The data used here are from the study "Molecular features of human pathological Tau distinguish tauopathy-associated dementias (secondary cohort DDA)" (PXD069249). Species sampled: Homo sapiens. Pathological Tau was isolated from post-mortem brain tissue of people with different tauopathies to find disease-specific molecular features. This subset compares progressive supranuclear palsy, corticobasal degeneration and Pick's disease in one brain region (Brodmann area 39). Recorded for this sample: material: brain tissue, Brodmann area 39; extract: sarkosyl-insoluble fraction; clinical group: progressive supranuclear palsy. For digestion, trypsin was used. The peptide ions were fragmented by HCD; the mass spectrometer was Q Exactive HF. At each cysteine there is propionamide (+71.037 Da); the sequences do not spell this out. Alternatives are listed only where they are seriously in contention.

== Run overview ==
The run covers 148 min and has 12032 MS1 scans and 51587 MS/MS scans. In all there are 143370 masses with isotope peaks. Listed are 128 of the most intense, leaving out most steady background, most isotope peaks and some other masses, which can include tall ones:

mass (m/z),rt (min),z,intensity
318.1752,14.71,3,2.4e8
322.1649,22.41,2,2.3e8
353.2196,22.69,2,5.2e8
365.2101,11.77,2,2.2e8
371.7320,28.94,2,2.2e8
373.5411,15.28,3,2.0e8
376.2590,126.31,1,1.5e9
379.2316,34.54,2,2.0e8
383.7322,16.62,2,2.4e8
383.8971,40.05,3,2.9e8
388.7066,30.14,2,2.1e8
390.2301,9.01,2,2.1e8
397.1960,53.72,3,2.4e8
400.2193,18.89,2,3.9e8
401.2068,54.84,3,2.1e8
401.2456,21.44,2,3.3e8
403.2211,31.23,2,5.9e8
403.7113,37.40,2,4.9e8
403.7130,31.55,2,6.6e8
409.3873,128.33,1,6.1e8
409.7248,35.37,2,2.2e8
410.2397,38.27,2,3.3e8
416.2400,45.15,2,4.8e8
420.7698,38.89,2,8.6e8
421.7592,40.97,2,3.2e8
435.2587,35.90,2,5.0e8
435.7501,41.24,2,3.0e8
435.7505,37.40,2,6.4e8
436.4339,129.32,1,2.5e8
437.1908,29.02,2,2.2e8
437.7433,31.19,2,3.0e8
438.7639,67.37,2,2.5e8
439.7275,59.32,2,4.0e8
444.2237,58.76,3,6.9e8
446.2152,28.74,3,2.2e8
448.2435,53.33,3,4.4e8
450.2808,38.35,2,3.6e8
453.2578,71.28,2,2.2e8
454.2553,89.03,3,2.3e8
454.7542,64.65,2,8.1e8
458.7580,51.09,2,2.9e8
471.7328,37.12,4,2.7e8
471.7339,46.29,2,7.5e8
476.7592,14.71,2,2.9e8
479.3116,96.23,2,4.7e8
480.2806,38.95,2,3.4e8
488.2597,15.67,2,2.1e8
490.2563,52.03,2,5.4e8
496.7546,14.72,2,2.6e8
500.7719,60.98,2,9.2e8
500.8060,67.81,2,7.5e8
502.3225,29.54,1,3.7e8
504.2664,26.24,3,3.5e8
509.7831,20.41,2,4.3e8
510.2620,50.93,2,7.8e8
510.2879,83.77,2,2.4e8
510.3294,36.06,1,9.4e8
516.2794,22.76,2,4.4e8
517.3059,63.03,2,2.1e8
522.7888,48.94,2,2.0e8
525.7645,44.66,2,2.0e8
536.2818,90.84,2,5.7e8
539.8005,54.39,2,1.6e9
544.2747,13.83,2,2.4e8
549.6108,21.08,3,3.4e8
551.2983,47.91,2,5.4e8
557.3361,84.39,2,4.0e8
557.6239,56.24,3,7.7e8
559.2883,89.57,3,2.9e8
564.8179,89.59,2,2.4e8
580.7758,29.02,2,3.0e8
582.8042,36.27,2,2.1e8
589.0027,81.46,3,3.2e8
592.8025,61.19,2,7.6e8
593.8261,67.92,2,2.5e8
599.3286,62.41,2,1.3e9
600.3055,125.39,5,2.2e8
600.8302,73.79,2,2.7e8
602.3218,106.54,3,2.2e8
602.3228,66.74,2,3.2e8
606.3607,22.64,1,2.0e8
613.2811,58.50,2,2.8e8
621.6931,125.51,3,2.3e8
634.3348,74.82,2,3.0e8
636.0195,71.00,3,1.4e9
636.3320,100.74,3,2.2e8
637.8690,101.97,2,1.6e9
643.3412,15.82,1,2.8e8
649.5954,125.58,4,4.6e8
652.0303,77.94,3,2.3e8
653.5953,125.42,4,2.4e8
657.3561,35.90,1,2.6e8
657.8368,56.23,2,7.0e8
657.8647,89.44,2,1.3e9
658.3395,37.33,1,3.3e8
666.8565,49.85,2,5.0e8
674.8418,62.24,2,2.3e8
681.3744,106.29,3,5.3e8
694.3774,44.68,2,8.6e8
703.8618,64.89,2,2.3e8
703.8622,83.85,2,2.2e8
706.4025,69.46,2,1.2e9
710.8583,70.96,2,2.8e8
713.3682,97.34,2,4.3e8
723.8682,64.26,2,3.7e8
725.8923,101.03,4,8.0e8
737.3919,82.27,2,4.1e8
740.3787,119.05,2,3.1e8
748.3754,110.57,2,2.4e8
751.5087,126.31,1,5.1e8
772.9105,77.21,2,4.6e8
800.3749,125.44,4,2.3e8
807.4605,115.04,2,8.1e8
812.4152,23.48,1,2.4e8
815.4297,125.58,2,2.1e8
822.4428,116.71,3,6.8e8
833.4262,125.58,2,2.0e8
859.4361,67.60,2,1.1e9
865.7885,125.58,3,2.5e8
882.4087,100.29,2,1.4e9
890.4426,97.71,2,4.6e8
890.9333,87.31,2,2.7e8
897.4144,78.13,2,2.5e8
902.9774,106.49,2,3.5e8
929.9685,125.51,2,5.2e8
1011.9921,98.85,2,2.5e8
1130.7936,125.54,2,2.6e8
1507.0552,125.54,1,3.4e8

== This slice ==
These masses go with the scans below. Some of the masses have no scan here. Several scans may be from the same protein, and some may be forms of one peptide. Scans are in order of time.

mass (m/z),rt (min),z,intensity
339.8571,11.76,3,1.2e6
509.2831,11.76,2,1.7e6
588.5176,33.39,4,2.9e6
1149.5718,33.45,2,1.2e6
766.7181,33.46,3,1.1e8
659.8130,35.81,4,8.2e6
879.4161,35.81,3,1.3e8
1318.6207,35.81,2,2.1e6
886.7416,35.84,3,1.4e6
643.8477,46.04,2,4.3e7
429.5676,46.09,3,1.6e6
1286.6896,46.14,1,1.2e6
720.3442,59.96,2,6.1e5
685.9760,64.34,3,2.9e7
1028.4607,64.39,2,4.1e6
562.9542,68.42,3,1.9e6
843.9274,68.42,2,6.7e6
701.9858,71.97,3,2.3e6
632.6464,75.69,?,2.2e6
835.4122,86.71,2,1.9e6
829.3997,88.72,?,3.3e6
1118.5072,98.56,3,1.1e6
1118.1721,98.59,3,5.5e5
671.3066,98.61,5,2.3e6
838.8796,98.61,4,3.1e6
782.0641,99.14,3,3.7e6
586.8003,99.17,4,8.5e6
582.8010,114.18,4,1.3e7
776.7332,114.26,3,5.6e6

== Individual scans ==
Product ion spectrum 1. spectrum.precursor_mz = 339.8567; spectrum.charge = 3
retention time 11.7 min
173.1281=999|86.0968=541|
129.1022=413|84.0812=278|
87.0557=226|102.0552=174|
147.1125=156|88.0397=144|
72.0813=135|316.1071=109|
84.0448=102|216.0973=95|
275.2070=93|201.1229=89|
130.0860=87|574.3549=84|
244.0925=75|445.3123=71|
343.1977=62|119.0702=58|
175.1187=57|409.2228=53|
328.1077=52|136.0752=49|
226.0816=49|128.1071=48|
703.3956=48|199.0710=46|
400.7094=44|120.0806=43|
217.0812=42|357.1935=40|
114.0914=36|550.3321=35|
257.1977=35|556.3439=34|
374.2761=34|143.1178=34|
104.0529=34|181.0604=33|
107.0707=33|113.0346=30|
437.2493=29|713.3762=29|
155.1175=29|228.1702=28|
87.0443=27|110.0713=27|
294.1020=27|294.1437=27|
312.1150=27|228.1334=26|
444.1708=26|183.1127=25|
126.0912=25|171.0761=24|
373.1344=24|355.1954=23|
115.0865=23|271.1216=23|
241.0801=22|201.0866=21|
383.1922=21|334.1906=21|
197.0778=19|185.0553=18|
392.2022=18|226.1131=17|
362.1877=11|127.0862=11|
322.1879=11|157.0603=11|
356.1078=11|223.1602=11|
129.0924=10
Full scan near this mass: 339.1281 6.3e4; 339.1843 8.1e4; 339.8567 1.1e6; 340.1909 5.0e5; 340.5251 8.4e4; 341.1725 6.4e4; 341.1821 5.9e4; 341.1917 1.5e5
Call: SLNEEAVKK, 99%
Fragment annotation:
y1: 147.1125
y2: 275.2070
y3: 374.2761
y4: 445.3123
y4++: 223.1602
y5: 574.3549
y6: 703.3956
y7++: 409.2228
b2: 201.1229
y1-H2O: 129.1022
y1-NH3: 130.0860
y2-H2O: 257.1977
y5-H2O: 556.3439
y6-H2O++: 343.1977
y7-NH3++: 400.7094
b2-H2O: 183.1127
a2: 173.1281
internal EA: 201.0866
internal NE-CO: 216.0973
internal NE-H2O: 226.0816
internal LN: 228.1334
internal VK: 228.1702
internal NE: 244.0925
internal NEE: 373.1344
internal NEEA: 444.1708
Imm-V: 72.0813
Imm-E-H2O: 84.0448
Imm-K-NH3: 84.0812
Imm-L/I: 86.0968
Imm-N: 87.0557
Imm-E: 102.0552

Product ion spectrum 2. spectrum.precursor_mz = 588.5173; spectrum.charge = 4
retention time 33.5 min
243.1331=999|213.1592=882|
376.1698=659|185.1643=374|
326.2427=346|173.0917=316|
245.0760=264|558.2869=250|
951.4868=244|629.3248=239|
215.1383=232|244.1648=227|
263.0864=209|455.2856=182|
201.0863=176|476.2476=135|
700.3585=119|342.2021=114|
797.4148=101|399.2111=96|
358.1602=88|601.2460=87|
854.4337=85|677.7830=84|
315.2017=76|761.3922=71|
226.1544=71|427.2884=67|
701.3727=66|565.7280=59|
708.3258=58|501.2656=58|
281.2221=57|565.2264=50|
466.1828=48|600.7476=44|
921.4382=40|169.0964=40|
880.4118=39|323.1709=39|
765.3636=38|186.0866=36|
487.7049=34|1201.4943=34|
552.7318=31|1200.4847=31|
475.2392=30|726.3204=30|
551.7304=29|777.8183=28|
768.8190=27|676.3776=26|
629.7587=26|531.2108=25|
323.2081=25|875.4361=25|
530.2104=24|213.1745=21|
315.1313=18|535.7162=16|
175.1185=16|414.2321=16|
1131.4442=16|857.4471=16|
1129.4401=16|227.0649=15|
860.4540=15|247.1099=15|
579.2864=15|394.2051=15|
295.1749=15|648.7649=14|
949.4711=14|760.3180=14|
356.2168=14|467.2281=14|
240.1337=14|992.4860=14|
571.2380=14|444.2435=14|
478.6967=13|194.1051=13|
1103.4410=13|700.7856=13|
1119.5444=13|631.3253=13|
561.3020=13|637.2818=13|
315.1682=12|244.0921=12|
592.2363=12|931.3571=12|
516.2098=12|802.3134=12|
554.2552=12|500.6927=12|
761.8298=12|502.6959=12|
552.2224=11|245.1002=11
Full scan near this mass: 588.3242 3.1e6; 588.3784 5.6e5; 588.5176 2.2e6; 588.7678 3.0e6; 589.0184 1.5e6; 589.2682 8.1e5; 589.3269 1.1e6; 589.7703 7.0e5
Call: AEPPKAPEQEQAAPGPAAGGEAPK with an iron(III) ion in place of three protons (+52.911 Da) (unlocalised), 90%
Fragment annotation:
y2: 244.1648
y3: 315.2017
y4: 444.2435
y5: 501.2656
y6: 558.2869
y7: 629.3248
y7++: 315.1682
y8: 700.3585
y9: 797.4148
y9++: 399.2111
y10: 854.4337
y11: 951.4868
y11++: 476.2476
b2: 201.0863
b13++: 700.7856
b15++: 777.8183
y2-H2O: 226.1544
b15-H2O++: 768.8190
a2: 173.0917
internal AGG: 186.0866
internal AAP: 240.1337
internal GGE: 244.0921
internal AGGE: 315.1313
internal APGP: 323.1709
internal PPK: 323.2081
internal PGPAA: 394.2051

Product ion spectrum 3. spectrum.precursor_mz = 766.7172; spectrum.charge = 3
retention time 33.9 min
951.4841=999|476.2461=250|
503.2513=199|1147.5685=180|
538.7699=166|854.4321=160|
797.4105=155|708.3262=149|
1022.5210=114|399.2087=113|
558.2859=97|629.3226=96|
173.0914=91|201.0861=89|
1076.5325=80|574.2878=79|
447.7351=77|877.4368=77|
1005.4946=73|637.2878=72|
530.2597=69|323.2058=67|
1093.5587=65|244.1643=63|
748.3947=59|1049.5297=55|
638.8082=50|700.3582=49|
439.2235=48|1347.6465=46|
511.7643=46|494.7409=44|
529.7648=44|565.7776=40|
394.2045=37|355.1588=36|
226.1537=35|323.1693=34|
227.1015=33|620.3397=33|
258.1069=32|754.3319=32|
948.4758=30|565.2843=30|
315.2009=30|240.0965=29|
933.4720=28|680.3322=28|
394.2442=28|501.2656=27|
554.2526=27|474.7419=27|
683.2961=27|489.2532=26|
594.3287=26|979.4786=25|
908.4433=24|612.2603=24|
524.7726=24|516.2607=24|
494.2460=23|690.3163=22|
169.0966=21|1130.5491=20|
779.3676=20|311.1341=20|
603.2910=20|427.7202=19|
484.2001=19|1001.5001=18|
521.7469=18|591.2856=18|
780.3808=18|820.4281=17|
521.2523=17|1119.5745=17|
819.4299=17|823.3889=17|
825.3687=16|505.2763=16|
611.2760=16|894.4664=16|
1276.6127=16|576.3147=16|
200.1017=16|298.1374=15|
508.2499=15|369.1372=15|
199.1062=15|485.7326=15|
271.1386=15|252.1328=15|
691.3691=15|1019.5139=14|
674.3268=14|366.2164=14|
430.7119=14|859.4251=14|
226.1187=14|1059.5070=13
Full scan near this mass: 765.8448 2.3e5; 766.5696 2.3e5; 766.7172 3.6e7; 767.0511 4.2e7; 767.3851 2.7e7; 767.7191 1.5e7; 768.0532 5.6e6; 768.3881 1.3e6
Against scan 2, the neutral mass is about 52.91 Da lighter. Recurring here: that scan's y6, y7, y8, y9, y9++, y10, y11 and y11++. Moved by the same mass, divided by the ion's charge: scan 2's b13++ to 674.3268.
Call: AEPPKAPEQEQAAPGPAAGGEAPK, 95%
Fragment annotation:
y2: 244.1643
y3: 315.2009
y5: 501.2656
y6: 558.2859
y7: 629.3226
y8: 700.3582
y9: 797.4105
y9++: 399.2087
y10: 854.4321
y10++: 427.7202
y11: 951.4841
y11++: 476.2461
y12: 1022.5210
y12++: 511.7643
y13: 1093.5587
y22++: 1049.5297
b2: 201.0861
b3: 298.1374
b7: 691.3691
b9: 948.4758
b9++: 474.7419
b11++: 603.2910
b12: 1276.6127
b12++: 638.8082
b13: 1347.6465
b13++: 674.3268
y2-H2O: 226.1537
y9-NH3: 780.3808
y11-H2O: 933.4720
y12-NH3: 1005.4946
y12-NH3++: 503.2513
y13-NH3++: 538.7699
b5-H2O: 505.2763
b6-H2O: 576.3147
b10-H2O: 1059.5070
b10-H2O++: 530.2597
a2: 173.0914
internal AP: 169.0966
internal EP-CO: 199.1062
internal QA: 200.1017
internal APG: 226.1187
internal EP: 227.1015
internal EQ-H2O: 240.0965
internal PGP: 252.1328
internal EQ: 258.1069
internal QAA: 271.1386
internal APGP: 323.1693
internal PPK: 323.2058
internal PEQ: 355.1588
internal PGPAA: 394.2045
internal PPKA: 394.2442
internal PEQE: 484.2001
internal PEQEQ: 612.2603
internal PPKAPE: 620.3397
internal PEQEQA: 683.2961

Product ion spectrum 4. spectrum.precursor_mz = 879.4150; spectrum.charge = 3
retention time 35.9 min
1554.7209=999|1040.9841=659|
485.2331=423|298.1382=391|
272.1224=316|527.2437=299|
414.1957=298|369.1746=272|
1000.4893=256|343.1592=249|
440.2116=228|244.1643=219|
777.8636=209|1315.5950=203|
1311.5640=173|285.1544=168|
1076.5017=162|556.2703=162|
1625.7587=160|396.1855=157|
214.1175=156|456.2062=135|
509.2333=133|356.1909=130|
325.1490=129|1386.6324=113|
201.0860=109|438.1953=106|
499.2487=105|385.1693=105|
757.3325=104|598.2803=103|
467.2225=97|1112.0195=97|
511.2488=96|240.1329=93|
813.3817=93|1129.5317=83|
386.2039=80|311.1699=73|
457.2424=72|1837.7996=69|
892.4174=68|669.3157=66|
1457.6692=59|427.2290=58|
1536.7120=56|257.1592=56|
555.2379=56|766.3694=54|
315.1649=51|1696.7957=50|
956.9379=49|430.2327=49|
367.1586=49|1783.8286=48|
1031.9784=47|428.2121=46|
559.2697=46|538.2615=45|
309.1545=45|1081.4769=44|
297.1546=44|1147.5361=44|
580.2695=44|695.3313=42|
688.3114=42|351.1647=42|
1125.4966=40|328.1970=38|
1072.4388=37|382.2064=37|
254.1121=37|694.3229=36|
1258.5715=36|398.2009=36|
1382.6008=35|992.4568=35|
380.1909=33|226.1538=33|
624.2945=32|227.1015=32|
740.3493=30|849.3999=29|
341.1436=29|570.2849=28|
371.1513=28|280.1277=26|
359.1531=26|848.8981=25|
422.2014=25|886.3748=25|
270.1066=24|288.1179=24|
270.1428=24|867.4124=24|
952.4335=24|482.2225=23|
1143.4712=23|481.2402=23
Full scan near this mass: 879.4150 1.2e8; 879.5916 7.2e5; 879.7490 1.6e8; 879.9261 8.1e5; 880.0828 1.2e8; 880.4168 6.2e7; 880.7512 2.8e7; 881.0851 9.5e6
Call: AAEAAAAPAESAAPAAGEEPSKEEGEPK, 99%
Fragment annotation:
y2: 244.1643
y5: 559.2697
y6: 688.3114
y9: 1000.4893
y10: 1129.5317
y11: 1258.5715
y12: 1315.5950
y13: 1386.6324
y14: 1457.6692
y15: 1554.7209
y15++: 777.8636
y16: 1625.7587
y16++: 813.3817
y17: 1696.7957
y17++: 848.8981
y18: 1783.8286
y18++: 892.4174
y19++: 956.9379
y20++: 992.4568
y21++: 1040.9841
y22++: 1076.5017
y23++: 1112.0195
y24++: 1147.5361
b3: 272.1224
b4: 343.1592
b5: 414.1957
b6: 485.2331
b7: 556.2703
y2-H2O: 226.1538
y15-H2O: 1536.7120
y21-H2O++: 1031.9784
b3-H2O: 254.1121
b4-H2O: 325.1490
b5-H2O: 396.1855
b6-H2O: 467.2225
b7-H2O: 538.2615
a4: 315.1649
a5: 386.2039
internal AE: 201.0860
internal AAA: 214.1175
internal EP: 227.1015
internal AAP: 240.1329
internal AES-H2O: 270.1066
internal PAE-H2O: 280.1277
internal AAAA: 285.1544
internal AES: 288.1179
internal PAAG: 297.1546
internal PAE: 298.1382
internal AAAP: 311.1699
internal AESA: 359.1531
internal APAE: 369.1746
internal PAES: 385.1693
internal PAESA: 456.2062
internal PAESAA: 527.2437
internal PAAGEE: 555.2379
y17++ isotope: 849.3999

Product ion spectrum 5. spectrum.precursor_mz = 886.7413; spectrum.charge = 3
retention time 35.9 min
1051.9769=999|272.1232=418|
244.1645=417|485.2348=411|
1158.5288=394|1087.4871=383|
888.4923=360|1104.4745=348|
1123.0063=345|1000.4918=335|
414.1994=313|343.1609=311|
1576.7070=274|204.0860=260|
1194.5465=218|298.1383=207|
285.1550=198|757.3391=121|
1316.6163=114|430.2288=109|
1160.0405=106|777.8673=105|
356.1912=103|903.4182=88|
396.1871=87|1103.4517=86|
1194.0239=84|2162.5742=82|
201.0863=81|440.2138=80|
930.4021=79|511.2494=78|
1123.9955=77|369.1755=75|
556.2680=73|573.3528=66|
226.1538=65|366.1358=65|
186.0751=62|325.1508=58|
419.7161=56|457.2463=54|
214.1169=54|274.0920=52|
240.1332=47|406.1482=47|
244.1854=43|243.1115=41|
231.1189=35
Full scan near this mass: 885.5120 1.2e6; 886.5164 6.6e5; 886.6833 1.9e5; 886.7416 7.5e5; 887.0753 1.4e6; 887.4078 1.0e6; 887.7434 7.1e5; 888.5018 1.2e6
Call: AAEAAAAPAESAAPAAGEEPSKEEGEPK plus a sodium ion in place of a proton (+21.982 Da), site not determined, 40%
Fragment annotation:
y2: 244.1645
y4: 430.2288
y9: 1000.4918
y15: 1576.7070
y18++: 903.4182
y21++: 1051.9769
y22++: 1087.4871
y23++: 1123.0063
y24++: 1158.5288
b3: 272.1232
b4: 343.1609
b5: 414.1994
b6: 485.2348
b7: 556.2680
y2-H2O: 226.1538
b4-H2O: 325.1508
b5-H2O: 396.1871
internal AE: 201.0863
internal AAA: 214.1169
internal AAP: 240.1332
internal AAAA: 285.1550
internal PAE: 298.1383
internal APAE: 369.1755

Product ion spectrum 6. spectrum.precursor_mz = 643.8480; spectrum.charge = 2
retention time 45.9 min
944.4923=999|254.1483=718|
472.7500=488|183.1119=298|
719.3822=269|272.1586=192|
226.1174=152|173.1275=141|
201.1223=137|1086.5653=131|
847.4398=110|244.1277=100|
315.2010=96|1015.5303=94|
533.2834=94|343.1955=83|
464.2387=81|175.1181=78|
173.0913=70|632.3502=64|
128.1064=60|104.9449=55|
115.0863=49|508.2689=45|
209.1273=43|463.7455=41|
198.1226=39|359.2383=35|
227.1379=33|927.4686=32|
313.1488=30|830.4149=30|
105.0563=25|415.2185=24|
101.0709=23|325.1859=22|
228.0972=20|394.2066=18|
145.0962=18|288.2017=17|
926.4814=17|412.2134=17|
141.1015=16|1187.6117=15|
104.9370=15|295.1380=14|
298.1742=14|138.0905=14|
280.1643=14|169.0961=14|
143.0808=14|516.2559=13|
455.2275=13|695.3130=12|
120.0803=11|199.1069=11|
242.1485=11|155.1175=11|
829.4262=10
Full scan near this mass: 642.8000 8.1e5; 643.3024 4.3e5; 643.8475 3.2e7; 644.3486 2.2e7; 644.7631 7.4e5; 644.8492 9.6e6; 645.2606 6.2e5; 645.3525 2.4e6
Call: VTAAPQSVCALR, 99%
Fragment annotation:
y1: 175.1181
y2: 288.2017
y3: 359.2383
y4: 533.2834
y5: 632.3502
y6: 719.3822
y7: 847.4398
y8: 944.4923
y8++: 472.7500
y9: 1015.5303
y9++: 508.2689
y10: 1086.5653
y11: 1187.6117
b2: 201.1223
b3: 272.1586
b4: 343.1955
y4-NH3: 516.2559
y7-H2O: 829.4262
y7-NH3: 830.4149
y7-H2O++: 415.2185
y8-H2O: 926.4814
y8-NH3: 927.4686
y8-H2O++: 463.7455
y8-NH3++: 464.2387
b2-H2O: 183.1119
b3-H2O: 254.1483
b4-H2O: 325.1859
a2: 173.1275
a4: 315.2010
internal AA-CO: 115.0863
internal AP-CO: 141.1015
internal AA: 143.0808
internal TA-CO: 145.0962
internal AP: 169.0961
internal TA: 173.0913
internal PQ-CO: 198.1226
internal PQ: 226.1174
internal TAA: 244.1277
internal PQS-H2O: 295.1380
internal PQS: 313.1488
internal PQSV: 412.2134
Imm-Q: 101.0709

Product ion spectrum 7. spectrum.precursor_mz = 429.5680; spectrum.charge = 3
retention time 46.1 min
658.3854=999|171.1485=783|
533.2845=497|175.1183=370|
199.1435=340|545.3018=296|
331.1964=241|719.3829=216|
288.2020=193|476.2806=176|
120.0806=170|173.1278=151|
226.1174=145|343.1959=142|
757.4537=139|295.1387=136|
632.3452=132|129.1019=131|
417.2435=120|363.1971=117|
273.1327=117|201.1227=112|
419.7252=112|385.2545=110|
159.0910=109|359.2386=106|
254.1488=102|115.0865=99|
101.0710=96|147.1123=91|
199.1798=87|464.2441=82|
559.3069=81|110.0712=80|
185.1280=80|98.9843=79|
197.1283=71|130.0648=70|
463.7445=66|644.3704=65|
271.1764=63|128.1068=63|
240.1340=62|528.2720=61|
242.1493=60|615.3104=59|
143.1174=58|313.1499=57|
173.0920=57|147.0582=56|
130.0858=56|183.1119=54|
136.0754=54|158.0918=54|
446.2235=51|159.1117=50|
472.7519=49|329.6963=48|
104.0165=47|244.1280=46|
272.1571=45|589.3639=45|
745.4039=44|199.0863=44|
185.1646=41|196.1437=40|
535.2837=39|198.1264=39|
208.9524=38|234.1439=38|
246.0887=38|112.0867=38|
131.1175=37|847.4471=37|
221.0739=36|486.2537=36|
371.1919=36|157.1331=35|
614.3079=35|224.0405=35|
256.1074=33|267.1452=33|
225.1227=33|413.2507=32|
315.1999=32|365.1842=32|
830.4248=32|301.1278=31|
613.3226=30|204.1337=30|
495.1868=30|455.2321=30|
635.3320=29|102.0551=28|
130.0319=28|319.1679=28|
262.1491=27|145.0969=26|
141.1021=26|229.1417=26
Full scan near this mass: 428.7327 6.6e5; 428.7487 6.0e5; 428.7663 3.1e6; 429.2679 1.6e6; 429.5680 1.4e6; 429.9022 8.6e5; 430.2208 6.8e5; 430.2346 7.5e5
Same neutral mass as scan 6, in a different charge state and at about the same time. The peaks in common include that scan's b4, y1, y2, y3, y4, y6, y7 and y8++.
Call: VTAAPQSVCALR, 99%
Fragment annotation:
y1: 175.1183
y2: 288.2020
y3: 359.2386
y4: 533.2845
y4++: 267.1452
y6: 719.3829
y7: 847.4471
y8++: 472.7519
b2: 201.1227
b3: 272.1571
b4: 343.1959
y1-NH3: 158.0918
y2-NH3: 271.1764
y8-H2O++: 463.7445
b2-H2O: 183.1119
b3-H2O: 254.1488
a2: 173.1278
a4: 315.1999
internal TAA-H2O: 226.1174
internal AAP: 240.1340
internal TAA: 244.1280
internal PQS-H2O: 295.1387
internal PQS: 313.1499
Imm-Q: 101.0710
Imm-R-NH3: 112.0867

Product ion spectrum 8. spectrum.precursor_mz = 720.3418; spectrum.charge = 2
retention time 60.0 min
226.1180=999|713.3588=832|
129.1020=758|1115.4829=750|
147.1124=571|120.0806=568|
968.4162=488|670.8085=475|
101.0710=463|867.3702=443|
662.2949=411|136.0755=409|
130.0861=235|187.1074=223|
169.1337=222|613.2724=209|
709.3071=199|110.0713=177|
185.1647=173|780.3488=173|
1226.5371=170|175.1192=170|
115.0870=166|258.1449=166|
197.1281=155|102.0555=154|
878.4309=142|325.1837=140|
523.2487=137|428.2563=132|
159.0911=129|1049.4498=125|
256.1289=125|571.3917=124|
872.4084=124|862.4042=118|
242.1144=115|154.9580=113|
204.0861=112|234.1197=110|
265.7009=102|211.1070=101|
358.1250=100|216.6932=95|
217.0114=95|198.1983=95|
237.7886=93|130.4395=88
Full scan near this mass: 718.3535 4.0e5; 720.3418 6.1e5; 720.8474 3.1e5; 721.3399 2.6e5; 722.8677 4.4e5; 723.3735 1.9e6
Call: VPQFTSAGENFDK, 99%
Fragment annotation:
y1: 147.1124
y4: 523.2487
y6: 709.3071
y7: 780.3488
y8: 867.3702
y9: 968.4162
y10: 1115.4829
y12++: 670.8085
b2: 197.1281
b3: 325.1837
y1-H2O: 129.1020
y1-NH3: 130.0861
y11-NH3: 1226.5371
y11-H2O++: 613.2724
y12-NH3++: 662.2949
b7-H2O: 713.3588
a2: 169.1337
internal PQ: 226.1180
Imm-Q: 101.0710
Imm-E: 102.0555
Imm-F: 120.0806

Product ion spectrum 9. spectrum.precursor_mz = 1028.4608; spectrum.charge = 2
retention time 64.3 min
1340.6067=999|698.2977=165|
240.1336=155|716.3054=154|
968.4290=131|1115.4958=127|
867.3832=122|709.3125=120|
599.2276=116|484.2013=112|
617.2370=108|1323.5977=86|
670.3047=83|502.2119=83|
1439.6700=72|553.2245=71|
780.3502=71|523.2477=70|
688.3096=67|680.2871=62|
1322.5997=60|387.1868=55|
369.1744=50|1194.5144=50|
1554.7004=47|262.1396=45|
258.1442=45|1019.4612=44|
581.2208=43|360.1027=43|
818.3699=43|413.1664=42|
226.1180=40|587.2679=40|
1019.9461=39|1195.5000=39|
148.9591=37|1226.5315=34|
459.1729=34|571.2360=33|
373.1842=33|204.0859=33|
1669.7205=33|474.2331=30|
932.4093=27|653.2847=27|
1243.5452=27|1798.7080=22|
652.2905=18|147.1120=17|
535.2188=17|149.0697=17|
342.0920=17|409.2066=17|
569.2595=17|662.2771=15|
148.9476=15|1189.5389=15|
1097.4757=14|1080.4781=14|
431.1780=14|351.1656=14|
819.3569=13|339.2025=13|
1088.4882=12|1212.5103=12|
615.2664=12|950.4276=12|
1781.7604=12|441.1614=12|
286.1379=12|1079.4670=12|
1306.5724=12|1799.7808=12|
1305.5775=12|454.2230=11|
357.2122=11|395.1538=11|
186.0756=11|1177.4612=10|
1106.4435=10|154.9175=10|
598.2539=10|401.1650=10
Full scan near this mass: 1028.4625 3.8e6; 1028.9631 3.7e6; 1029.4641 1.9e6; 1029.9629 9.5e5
Compared with scan 8, the neutral mass is about 616.24 Da heavier. Recurring here: scan 8's y1, y4, y6, y7, y8, y9 and y10.
Call: EKEDDVPQFTSAGENFDK, 99%
Fragment annotation:
y1: 147.1120
y2: 262.1396
y3: 409.2066
y4: 523.2477
y5: 652.2905
y6: 709.3125
y7: 780.3502
y8: 867.3832
y9: 968.4290
y10: 1115.4958
y11: 1243.5452
y12: 1340.6067
y13: 1439.6700
y14: 1554.7004
y15: 1669.7205
b2: 258.1442
b3: 387.1868
b4: 502.2119
b5: 617.2370
b6: 716.3054
b9: 1088.4882
b10: 1189.5389
y9-H2O: 950.4276
y10-H2O: 1097.4757
y11-NH3: 1226.5315
y12-H2O: 1322.5997
y16-NH3: 1781.7604
b2-H2O: 240.1336
b3-H2O: 369.1744
b4-H2O: 484.2013
b5-H2O: 599.2276
b6-H2O: 698.2977
a6: 688.3096
parent-H2O++: 1019.4612
parent-NH3++: 1019.9461
internal PQ: 226.1180
internal EDD-H2O: 342.0920
internal EDD: 360.1027
internal PQF: 373.1842
internal EDDV: 459.1729
internal PQFT: 474.2331
y12-H2O isotope: 1323.5977

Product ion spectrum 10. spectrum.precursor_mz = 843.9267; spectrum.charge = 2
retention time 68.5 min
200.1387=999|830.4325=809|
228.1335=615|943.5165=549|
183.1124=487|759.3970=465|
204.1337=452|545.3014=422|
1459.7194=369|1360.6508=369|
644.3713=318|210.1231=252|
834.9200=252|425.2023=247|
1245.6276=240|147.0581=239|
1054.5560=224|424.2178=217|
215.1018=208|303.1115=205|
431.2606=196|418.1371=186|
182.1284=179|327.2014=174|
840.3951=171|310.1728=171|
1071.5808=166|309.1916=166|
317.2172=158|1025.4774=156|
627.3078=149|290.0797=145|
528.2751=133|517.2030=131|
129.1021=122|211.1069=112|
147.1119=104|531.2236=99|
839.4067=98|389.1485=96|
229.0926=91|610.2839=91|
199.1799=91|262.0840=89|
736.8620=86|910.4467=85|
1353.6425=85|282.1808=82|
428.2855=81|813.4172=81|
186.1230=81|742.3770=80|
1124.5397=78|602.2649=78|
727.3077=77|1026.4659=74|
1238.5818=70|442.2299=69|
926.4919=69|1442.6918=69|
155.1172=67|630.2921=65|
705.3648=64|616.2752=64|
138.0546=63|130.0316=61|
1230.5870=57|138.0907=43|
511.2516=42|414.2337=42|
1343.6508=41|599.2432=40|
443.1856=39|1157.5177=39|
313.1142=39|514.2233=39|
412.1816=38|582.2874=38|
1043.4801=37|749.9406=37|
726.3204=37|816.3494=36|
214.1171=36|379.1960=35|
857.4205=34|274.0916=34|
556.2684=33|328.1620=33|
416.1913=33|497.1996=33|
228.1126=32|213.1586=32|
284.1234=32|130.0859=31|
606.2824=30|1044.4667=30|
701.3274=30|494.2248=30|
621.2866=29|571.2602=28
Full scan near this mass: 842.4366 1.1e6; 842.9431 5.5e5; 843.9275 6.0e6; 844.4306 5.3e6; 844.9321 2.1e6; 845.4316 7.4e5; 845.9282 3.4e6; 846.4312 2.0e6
Call: QVVDCQLADVNNIGK, 99%
Fragment annotation:
y1: 147.1119
y2: 204.1337
y3: 317.2172
y4: 431.2606
y5: 545.3014
y6: 644.3713
y7: 759.3970
y8: 830.4325
y9: 943.5165
y10: 1071.5808
y11: 1245.6276
y12: 1360.6508
y13: 1459.7194
b2: 228.1335
b3: 327.2014
b4: 442.2299
b5: 616.2752
b7: 857.4205
b9: 1043.4801
y1-H2O: 129.1021
y1-NH3: 130.0859
y2-H2O: 186.1230
y4-NH3: 414.2337
y5-NH3: 528.2751
y7-NH3: 742.3770
y9-NH3: 926.4919
y10-NH3: 1054.5560
y13-NH3: 1442.6918
b2-H2O: 210.1231
b2-NH3: 211.1069
b3-H2O: 309.1916
b3-NH3: 310.1728
b4-H2O: 424.2178
b4-NH3: 425.2023
b5-NH3: 599.2432
b6-H2O: 726.3204
b6-NH3: 727.3077
b7-H2O: 839.4067
b7-NH3: 840.3951
b8-H2O: 910.4467
b9-H2O: 1025.4774
b10-H2O: 1124.5397
b11-H2O: 1238.5818
a2: 200.1387
parent-H2O++: 834.9200
internal VN: 214.1171
internal VD: 215.1018
internal NN: 229.0926
internal DC-CO: 262.0840
internal DC: 290.0797
internal CQ: 303.1115
internal VNN: 328.1620
internal VDC: 389.1485
internal DCQ: 418.1371
internal DVNN: 443.1856
internal VDCQ: 517.2030
internal DCQL: 531.2236

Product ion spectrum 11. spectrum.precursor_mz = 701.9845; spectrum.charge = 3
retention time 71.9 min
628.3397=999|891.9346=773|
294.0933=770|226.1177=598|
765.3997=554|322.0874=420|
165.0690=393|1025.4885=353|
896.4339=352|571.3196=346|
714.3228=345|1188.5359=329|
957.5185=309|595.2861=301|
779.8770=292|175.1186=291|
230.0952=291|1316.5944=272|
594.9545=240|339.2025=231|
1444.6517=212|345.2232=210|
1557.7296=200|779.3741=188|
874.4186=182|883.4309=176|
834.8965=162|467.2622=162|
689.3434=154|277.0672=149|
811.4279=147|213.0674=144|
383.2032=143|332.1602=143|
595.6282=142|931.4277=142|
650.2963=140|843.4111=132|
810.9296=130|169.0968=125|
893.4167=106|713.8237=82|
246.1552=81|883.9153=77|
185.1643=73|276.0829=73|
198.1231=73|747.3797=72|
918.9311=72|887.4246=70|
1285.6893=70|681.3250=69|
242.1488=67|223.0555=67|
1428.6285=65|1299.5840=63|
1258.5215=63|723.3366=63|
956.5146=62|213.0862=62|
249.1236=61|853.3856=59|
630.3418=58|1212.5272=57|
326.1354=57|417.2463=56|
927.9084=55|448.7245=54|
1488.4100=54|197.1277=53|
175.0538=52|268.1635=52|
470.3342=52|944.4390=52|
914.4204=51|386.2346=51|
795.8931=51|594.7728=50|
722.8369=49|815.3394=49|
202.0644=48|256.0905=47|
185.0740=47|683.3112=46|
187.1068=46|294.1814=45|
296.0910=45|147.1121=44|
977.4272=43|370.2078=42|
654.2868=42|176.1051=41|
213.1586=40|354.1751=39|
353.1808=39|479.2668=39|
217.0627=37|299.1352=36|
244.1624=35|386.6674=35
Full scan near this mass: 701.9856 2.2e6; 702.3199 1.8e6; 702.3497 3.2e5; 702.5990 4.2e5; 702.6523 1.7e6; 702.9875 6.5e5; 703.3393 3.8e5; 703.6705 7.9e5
Call: M[Oxidation]CPQLQQYEMHGPEGLR, 99%
Fragment annotation:
y1: 175.1186
y3: 345.2232
y5: 571.3196
y6: 628.3397
y7: 765.3997
y7++: 383.2032
y8: 896.4339
y8++: 448.7245
y9: 1025.4885
y10: 1188.5359
y10++: 594.7728
y11: 1316.5944
y12: 1444.6517
y12++: 722.8369
y13: 1557.7296
y13++: 779.3741
y14++: 843.4111
y15++: 891.9346
y15+++: 594.9545
b2: 322.0874
y7-H2O: 747.3797
y11-NH3: 1299.5840
y11-NH3++: 650.2963
y12-H2O++: 713.8237
y12-NH3++: 714.3228
y14-NH3++: 834.8965
y15-NH3++: 883.4309
a2: 294.0933
internal PQ-CO: 198.1231
internal PQ: 226.1177
internal QL: 242.1488
internal PQL: 339.2025
internal QLQ: 370.2078
internal PQLQ: 467.2622
y15+++ isotope: 595.2861
y12++ isotope: 723.3366
y13++ isotope: 779.8770

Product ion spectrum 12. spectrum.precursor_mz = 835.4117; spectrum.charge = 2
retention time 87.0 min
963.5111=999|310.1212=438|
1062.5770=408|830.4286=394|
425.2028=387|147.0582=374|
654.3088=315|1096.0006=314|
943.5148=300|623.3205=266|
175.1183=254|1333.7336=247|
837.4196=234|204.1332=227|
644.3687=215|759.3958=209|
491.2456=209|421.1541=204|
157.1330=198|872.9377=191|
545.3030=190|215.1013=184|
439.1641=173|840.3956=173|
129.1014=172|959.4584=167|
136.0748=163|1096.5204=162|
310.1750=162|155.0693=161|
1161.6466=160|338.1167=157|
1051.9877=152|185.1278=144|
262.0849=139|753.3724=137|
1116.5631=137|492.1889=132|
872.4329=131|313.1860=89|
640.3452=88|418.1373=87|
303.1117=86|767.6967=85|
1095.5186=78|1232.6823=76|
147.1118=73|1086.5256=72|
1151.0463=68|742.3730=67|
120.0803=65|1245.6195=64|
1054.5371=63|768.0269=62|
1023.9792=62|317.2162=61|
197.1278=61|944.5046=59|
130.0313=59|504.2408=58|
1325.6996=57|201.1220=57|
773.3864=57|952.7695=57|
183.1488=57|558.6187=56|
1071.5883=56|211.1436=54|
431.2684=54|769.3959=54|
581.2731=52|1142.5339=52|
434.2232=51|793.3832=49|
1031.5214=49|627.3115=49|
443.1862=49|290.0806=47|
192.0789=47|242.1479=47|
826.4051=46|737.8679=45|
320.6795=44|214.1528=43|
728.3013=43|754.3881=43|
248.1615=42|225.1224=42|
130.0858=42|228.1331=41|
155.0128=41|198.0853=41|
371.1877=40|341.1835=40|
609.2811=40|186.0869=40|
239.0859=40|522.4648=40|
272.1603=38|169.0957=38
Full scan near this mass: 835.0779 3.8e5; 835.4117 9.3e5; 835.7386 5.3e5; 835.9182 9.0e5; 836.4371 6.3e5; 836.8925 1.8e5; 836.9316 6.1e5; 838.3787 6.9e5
Against scan 10, this peptide measures about 17.03 Da lighter. Recurring here: scan 10's y3, y5, y6, y7, y8, y9, y10 and y11. Moved by the same mass: scan 10's b3 to 310.1750, b4 to 425.2028, b7 to 840.3956.
Call: [Gln->pyro-Glu]-QVVDCQLADVNNIGK, 99%
Fragment annotation:
y1: 147.1118
y2: 204.1332
y3: 317.2162
y5: 545.3030
y6: 644.3687
y7: 759.3958
y8: 830.4286
y9: 943.5148
y10: 1071.5883
y11: 1245.6195
y11++: 623.3205
b3: 310.1750
b4: 425.2028
b7: 840.3956
y1-H2O: 129.1014
y1-NH3: 130.0858
y7-NH3: 742.3730
y10-NH3: 1054.5371
parent-H2O++: 826.4051
internal QLA: 313.1860
internal DCQ: 418.1373
internal DVNN: 443.1862
Apparently also in the isolation window: CYTAVVPLVYGGETK/2 at m/z 835.93, with y2 248.1615, b2 338.1167, y4 434.2232, b3 439.1641, y5 491.2456, y6 654.3088, y7 753.3724, y9 963.5111, y10 1062.5770, y11 1161.6466, y12 1232.6823, y13 1333.7336

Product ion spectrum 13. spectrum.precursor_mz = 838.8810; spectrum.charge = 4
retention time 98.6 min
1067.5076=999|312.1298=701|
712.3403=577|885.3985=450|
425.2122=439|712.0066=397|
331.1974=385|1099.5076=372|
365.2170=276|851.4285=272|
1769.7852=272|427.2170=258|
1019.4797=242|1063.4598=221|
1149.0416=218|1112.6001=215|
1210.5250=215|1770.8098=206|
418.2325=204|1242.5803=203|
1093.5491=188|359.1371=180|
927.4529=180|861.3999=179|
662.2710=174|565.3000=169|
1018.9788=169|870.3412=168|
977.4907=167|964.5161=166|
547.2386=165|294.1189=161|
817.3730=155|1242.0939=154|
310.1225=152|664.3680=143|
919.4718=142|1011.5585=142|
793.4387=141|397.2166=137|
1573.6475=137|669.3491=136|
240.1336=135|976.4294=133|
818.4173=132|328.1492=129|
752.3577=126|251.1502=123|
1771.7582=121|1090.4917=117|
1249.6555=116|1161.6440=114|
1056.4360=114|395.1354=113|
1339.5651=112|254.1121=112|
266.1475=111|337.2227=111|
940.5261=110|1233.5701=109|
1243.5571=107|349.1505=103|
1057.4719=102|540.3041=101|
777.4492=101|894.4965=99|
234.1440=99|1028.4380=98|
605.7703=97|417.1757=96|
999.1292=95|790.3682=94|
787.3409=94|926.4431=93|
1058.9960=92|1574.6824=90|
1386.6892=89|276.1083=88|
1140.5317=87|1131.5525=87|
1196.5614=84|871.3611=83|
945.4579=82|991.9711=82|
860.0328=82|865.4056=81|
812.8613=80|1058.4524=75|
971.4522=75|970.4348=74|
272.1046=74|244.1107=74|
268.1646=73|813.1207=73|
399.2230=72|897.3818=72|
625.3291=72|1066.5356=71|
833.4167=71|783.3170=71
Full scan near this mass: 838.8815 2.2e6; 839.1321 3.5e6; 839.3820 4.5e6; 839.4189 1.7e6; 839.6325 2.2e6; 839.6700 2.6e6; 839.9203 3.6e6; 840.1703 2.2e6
Call: SPCYGYQWVSEEHEEAHHTAYLVFSPSK, 99%
Fragment annotation:
y2: 234.1440
y3: 331.1974
y4: 418.2325
y5: 565.3000
y6: 664.3680
y7: 777.4492
y8: 940.5261
y9: 1011.5585
y10: 1112.6001
y11: 1249.6555
y11++: 625.3291
y12: 1386.6892
y19++: 1099.5076
y20++: 1149.0416
y21++: 1242.0939
b3: 359.1371
b7: 870.3412
b8: 1056.4360
y19-H2O++: 1090.4917
y20-NH3++: 1140.5317
y21-NH3++: 1233.5701
internal GYQ: 349.1505
internal CYG: 395.1354
internal PCYGYQ: 783.3170

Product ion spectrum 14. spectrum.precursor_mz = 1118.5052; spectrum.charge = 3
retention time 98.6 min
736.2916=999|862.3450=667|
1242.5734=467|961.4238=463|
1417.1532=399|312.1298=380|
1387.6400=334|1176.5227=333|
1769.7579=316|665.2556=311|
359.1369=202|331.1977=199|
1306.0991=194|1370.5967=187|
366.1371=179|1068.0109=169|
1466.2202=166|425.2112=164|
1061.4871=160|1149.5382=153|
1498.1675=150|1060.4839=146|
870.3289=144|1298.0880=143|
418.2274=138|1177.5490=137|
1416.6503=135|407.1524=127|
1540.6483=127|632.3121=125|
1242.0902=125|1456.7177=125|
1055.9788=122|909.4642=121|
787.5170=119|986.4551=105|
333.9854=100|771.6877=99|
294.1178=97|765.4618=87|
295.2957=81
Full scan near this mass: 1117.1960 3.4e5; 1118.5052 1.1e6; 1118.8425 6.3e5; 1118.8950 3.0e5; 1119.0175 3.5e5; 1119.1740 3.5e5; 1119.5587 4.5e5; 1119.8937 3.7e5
Call: SPCYGYQWVSEEHEEAHHTAYLVFSPSK via the M+1 peak, 90%
Fragment annotation:
y3: 331.1977
y4: 418.2274
y18++: 1055.9788
y21++: 1242.0902
y22++: 1306.0991
y23++: 1387.6400
b3: 359.1369
b7: 870.3289

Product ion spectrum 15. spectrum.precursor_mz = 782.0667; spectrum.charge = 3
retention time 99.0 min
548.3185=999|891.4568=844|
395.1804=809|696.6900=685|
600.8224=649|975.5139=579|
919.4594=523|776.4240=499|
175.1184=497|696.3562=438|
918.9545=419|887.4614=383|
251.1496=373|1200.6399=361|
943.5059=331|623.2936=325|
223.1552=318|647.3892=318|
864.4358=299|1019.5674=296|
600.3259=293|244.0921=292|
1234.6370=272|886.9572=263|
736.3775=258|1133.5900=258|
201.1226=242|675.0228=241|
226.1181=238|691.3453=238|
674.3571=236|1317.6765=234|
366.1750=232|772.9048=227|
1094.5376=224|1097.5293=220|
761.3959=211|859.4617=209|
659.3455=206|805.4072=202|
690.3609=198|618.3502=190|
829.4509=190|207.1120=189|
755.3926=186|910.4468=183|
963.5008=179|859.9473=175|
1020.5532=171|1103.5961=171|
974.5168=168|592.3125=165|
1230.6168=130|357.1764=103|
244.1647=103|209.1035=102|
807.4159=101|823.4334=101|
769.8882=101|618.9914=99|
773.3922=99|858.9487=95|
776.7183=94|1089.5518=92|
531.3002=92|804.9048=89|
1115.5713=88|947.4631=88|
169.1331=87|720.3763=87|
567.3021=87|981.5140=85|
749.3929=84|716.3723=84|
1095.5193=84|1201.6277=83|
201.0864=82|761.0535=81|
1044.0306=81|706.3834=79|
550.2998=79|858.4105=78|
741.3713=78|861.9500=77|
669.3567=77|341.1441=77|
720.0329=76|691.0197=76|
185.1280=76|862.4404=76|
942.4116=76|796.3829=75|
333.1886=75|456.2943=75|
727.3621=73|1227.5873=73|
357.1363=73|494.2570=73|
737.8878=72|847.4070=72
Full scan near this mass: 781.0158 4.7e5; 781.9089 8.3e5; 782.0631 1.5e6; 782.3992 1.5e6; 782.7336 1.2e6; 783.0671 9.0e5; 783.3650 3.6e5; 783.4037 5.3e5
Call: WAHLDIAGVM[Oxidation]TNKDEVPYLR, 99%
Fragment annotation:
y1: 175.1184
y4: 548.3185
y5: 647.3892
y6: 776.4240
y7: 891.4568
y8: 1019.5674
y9: 1133.5900
y9++: 567.3021
y10: 1234.6370
y11++: 691.3453
y14++: 804.9048
y16++: 918.9545
y17++: 975.5139
y18++: 1044.0306
y18+++: 696.3562
y19+++: 720.0329
b3: 395.1804
b5: 623.2936
b6: 736.3775
b7: 807.4159
b8: 864.4358
b9: 963.5008
b13++: 727.3621
b17++: 947.4631
y4-NH3: 531.3002
y9-H2O: 1115.5713
y11-CH4SO: 1317.6765
y11-CH4SO++: 659.3455
y14-CH4SO++: 772.9048
y14-NH3++: 796.3829
y16-CH4SO++: 886.9572
y16-NH3++: 910.4468
y17-CH4SO++: 943.5059
internal DIAG: 357.1764
internal HLD: 366.1750
y18+++ isotope: 696.6900
y16-CH4SO++ isotope: 887.4614
y16++ isotope: 919.4594

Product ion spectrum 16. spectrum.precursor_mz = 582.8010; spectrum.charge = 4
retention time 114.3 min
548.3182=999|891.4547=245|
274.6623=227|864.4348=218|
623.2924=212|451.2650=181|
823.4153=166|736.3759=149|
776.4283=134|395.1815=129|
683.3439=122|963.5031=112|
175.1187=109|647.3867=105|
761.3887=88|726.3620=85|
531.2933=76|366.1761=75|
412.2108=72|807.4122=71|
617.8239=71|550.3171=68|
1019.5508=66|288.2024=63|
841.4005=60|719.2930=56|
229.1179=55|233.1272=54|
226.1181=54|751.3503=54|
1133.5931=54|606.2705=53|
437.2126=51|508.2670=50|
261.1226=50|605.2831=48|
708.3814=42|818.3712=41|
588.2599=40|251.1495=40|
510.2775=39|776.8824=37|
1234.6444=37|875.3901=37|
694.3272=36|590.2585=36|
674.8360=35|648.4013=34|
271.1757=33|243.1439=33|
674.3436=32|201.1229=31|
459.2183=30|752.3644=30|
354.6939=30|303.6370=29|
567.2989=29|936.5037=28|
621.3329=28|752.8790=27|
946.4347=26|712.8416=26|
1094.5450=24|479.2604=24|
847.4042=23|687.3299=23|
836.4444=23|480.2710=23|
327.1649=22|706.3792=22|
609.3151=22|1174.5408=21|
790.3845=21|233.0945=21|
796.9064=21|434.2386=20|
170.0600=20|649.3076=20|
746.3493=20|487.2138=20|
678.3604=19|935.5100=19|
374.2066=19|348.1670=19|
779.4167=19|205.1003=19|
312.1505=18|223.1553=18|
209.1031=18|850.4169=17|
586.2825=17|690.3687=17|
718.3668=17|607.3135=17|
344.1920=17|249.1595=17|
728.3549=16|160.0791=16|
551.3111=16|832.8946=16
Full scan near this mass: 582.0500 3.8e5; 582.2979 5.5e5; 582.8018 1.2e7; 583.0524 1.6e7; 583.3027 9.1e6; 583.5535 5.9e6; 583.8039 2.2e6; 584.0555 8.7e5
Compared with scan 15, this peptide measures about 16.00 Da lighter. Shared peaks include scan 15's y4, y5, y6, y7, y8, y9, y9++ and y10. Moved by the same mass, divided by the ion's charge: scan 15's y11++ to 683.3439, y14++ to 796.9064.
Call: WAHLDIAGVMTNKDEVPYLR, 99%
Fragment annotation:
y1: 175.1187
y2: 288.2024
y3: 451.2650
y4: 548.3182
y4++: 274.6623
y5: 647.3867
y6: 776.4283
y7: 891.4547
y8: 1019.5508
y8++: 510.2775
y9: 1133.5931
y9++: 567.2989
y10: 1234.6444
y10++: 617.8239
y11++: 683.3439
y13++: 761.3887
y14++: 796.9064
b3: 395.1815
b4: 508.2670
b5: 623.2924
b5++: 312.1505
b6: 736.3759
b7: 807.4122
b8: 864.4348
b9: 963.5031
b10: 1094.5450
b14++: 776.8824
b15++: 841.4005
y2-NH3: 271.1757
y3-NH3: 434.2386
y4-NH3: 531.2933
y10-NH3++: 609.3151
y11-H2O++: 674.3436
y11-NH3++: 674.8360
y13-NH3++: 752.8790
b5-H2O: 605.2831
b6-H2O: 718.3668
b15-NH3++: 832.8946
a4: 480.2710
a6: 708.3814
a7: 779.4167
a8: 836.4444
a9: 935.5100
internal LD-CO: 201.1229
internal MT-CO: 205.1003
internal AH: 209.1031
internal HL-CO: 223.1553
internal LD: 229.1179
internal MT: 233.0945
internal PY-CO: 233.1272
internal NK: 243.1439
internal HL: 251.1495
internal PY: 261.1226
internal TNK: 344.1920
internal HLD: 366.1761
internal PYL: 374.2066
internal AHLD: 437.2126
internal TNKD: 459.2183
internal HLDI: 479.2604
internal NKDE: 487.2138

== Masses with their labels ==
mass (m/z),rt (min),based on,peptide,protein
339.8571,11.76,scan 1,SLNEEAVKK,A2M
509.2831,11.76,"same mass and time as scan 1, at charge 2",SLNEEAVKK,A2M
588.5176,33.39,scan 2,AEPPKAPEQEQAAPGPAAGGEAPK with an iron(III) ion in place of three protons (+52.911 Da) (unlocalised),BASP1
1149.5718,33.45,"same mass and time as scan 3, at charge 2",AEPPKAPEQEQAAPGPAAGGEAPK,BASP1
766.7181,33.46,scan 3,AEPPKAPEQEQAAPGPAAGGEAPK,BASP1
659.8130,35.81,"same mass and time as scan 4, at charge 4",AAEAAAAPAESAAPAAGEEPSKEEGEPK,BASP1
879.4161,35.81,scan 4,AAEAAAAPAESAAPAAGEEPSKEEGEPK,BASP1
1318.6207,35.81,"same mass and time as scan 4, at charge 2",AAEAAAAPAESAAPAAGEEPSKEEGEPK,BASP1
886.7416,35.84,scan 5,"AAEAAAAPAESAAPAAGEEPSKEEGEPK plus a sodium ion in place of a proton (+21.982 Da), site not determined (only a guess)","BASP1, if the peptide is right"
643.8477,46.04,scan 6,VTAAPQSVCALR,A2M
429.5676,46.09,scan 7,VTAAPQSVCALR,A2M
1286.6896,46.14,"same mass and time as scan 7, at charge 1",VTAAPQSVCALR,A2M
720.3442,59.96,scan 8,VPQFTSAGENFDK,LAP3
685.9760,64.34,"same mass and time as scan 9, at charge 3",EKEDDVPQFTSAGENFDK,LAP3
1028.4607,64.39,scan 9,EKEDDVPQFTSAGENFDK,LAP3
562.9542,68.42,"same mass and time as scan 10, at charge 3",QVVDCQLADVNNIGK,LAP3
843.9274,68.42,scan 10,QVVDCQLADVNNIGK,LAP3
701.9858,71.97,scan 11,M[Oxidation]CPQLQQYEMHGPEGLR,A2M
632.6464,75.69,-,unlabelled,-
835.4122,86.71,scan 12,[Gln->pyro-Glu]-QVVDCQLADVNNIGK,LAP3
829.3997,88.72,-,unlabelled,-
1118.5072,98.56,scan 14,SPCYGYQWVSEEHEEAHHTAYLVFSPSK via the M+1 peak,A2M
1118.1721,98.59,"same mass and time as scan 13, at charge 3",SPCYGYQWVSEEHEEAHHTAYLVFSPSK,A2M
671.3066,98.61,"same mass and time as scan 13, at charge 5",SPCYGYQWVSEEHEEAHHTAYLVFSPSK,A2M
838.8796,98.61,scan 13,SPCYGYQWVSEEHEEAHHTAYLVFSPSK,A2M
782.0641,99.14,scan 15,WAHLDIAGVM[Oxidation]TNKDEVPYLR,LAP3
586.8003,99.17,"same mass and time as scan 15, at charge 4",WAHLDIAGVM[Oxidation]TNKDEVPYLR,LAP3
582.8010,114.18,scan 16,WAHLDIAGVMTNKDEVPYLR,LAP3
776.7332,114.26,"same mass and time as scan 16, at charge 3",WAHLDIAGVMTNKDEVPYLR,LAP3

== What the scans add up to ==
- Scans 1, 6, 7, 11, 13 and 14: 4 peptides of Alpha-2-macroglobulin (A2M, P01023). These scans cover residues 429-456, 587-598, 688-704 and 1169-1177 of its 1474 residues.
- Scans 2, 3 and 4: 2 peptides of Brain acid soluble protein 1 (BASP1, P80723). These scans cover residues 98-149 of its 227 residues. Scan 5 may belong here too.
- Scans 8, 9, 10, 12, 15 and 16: 4 peptides of Cytosol aminopeptidase (LAP3, P28838). These scans cover residues 44-61, 441-455 and 477-496 of its 519 residues.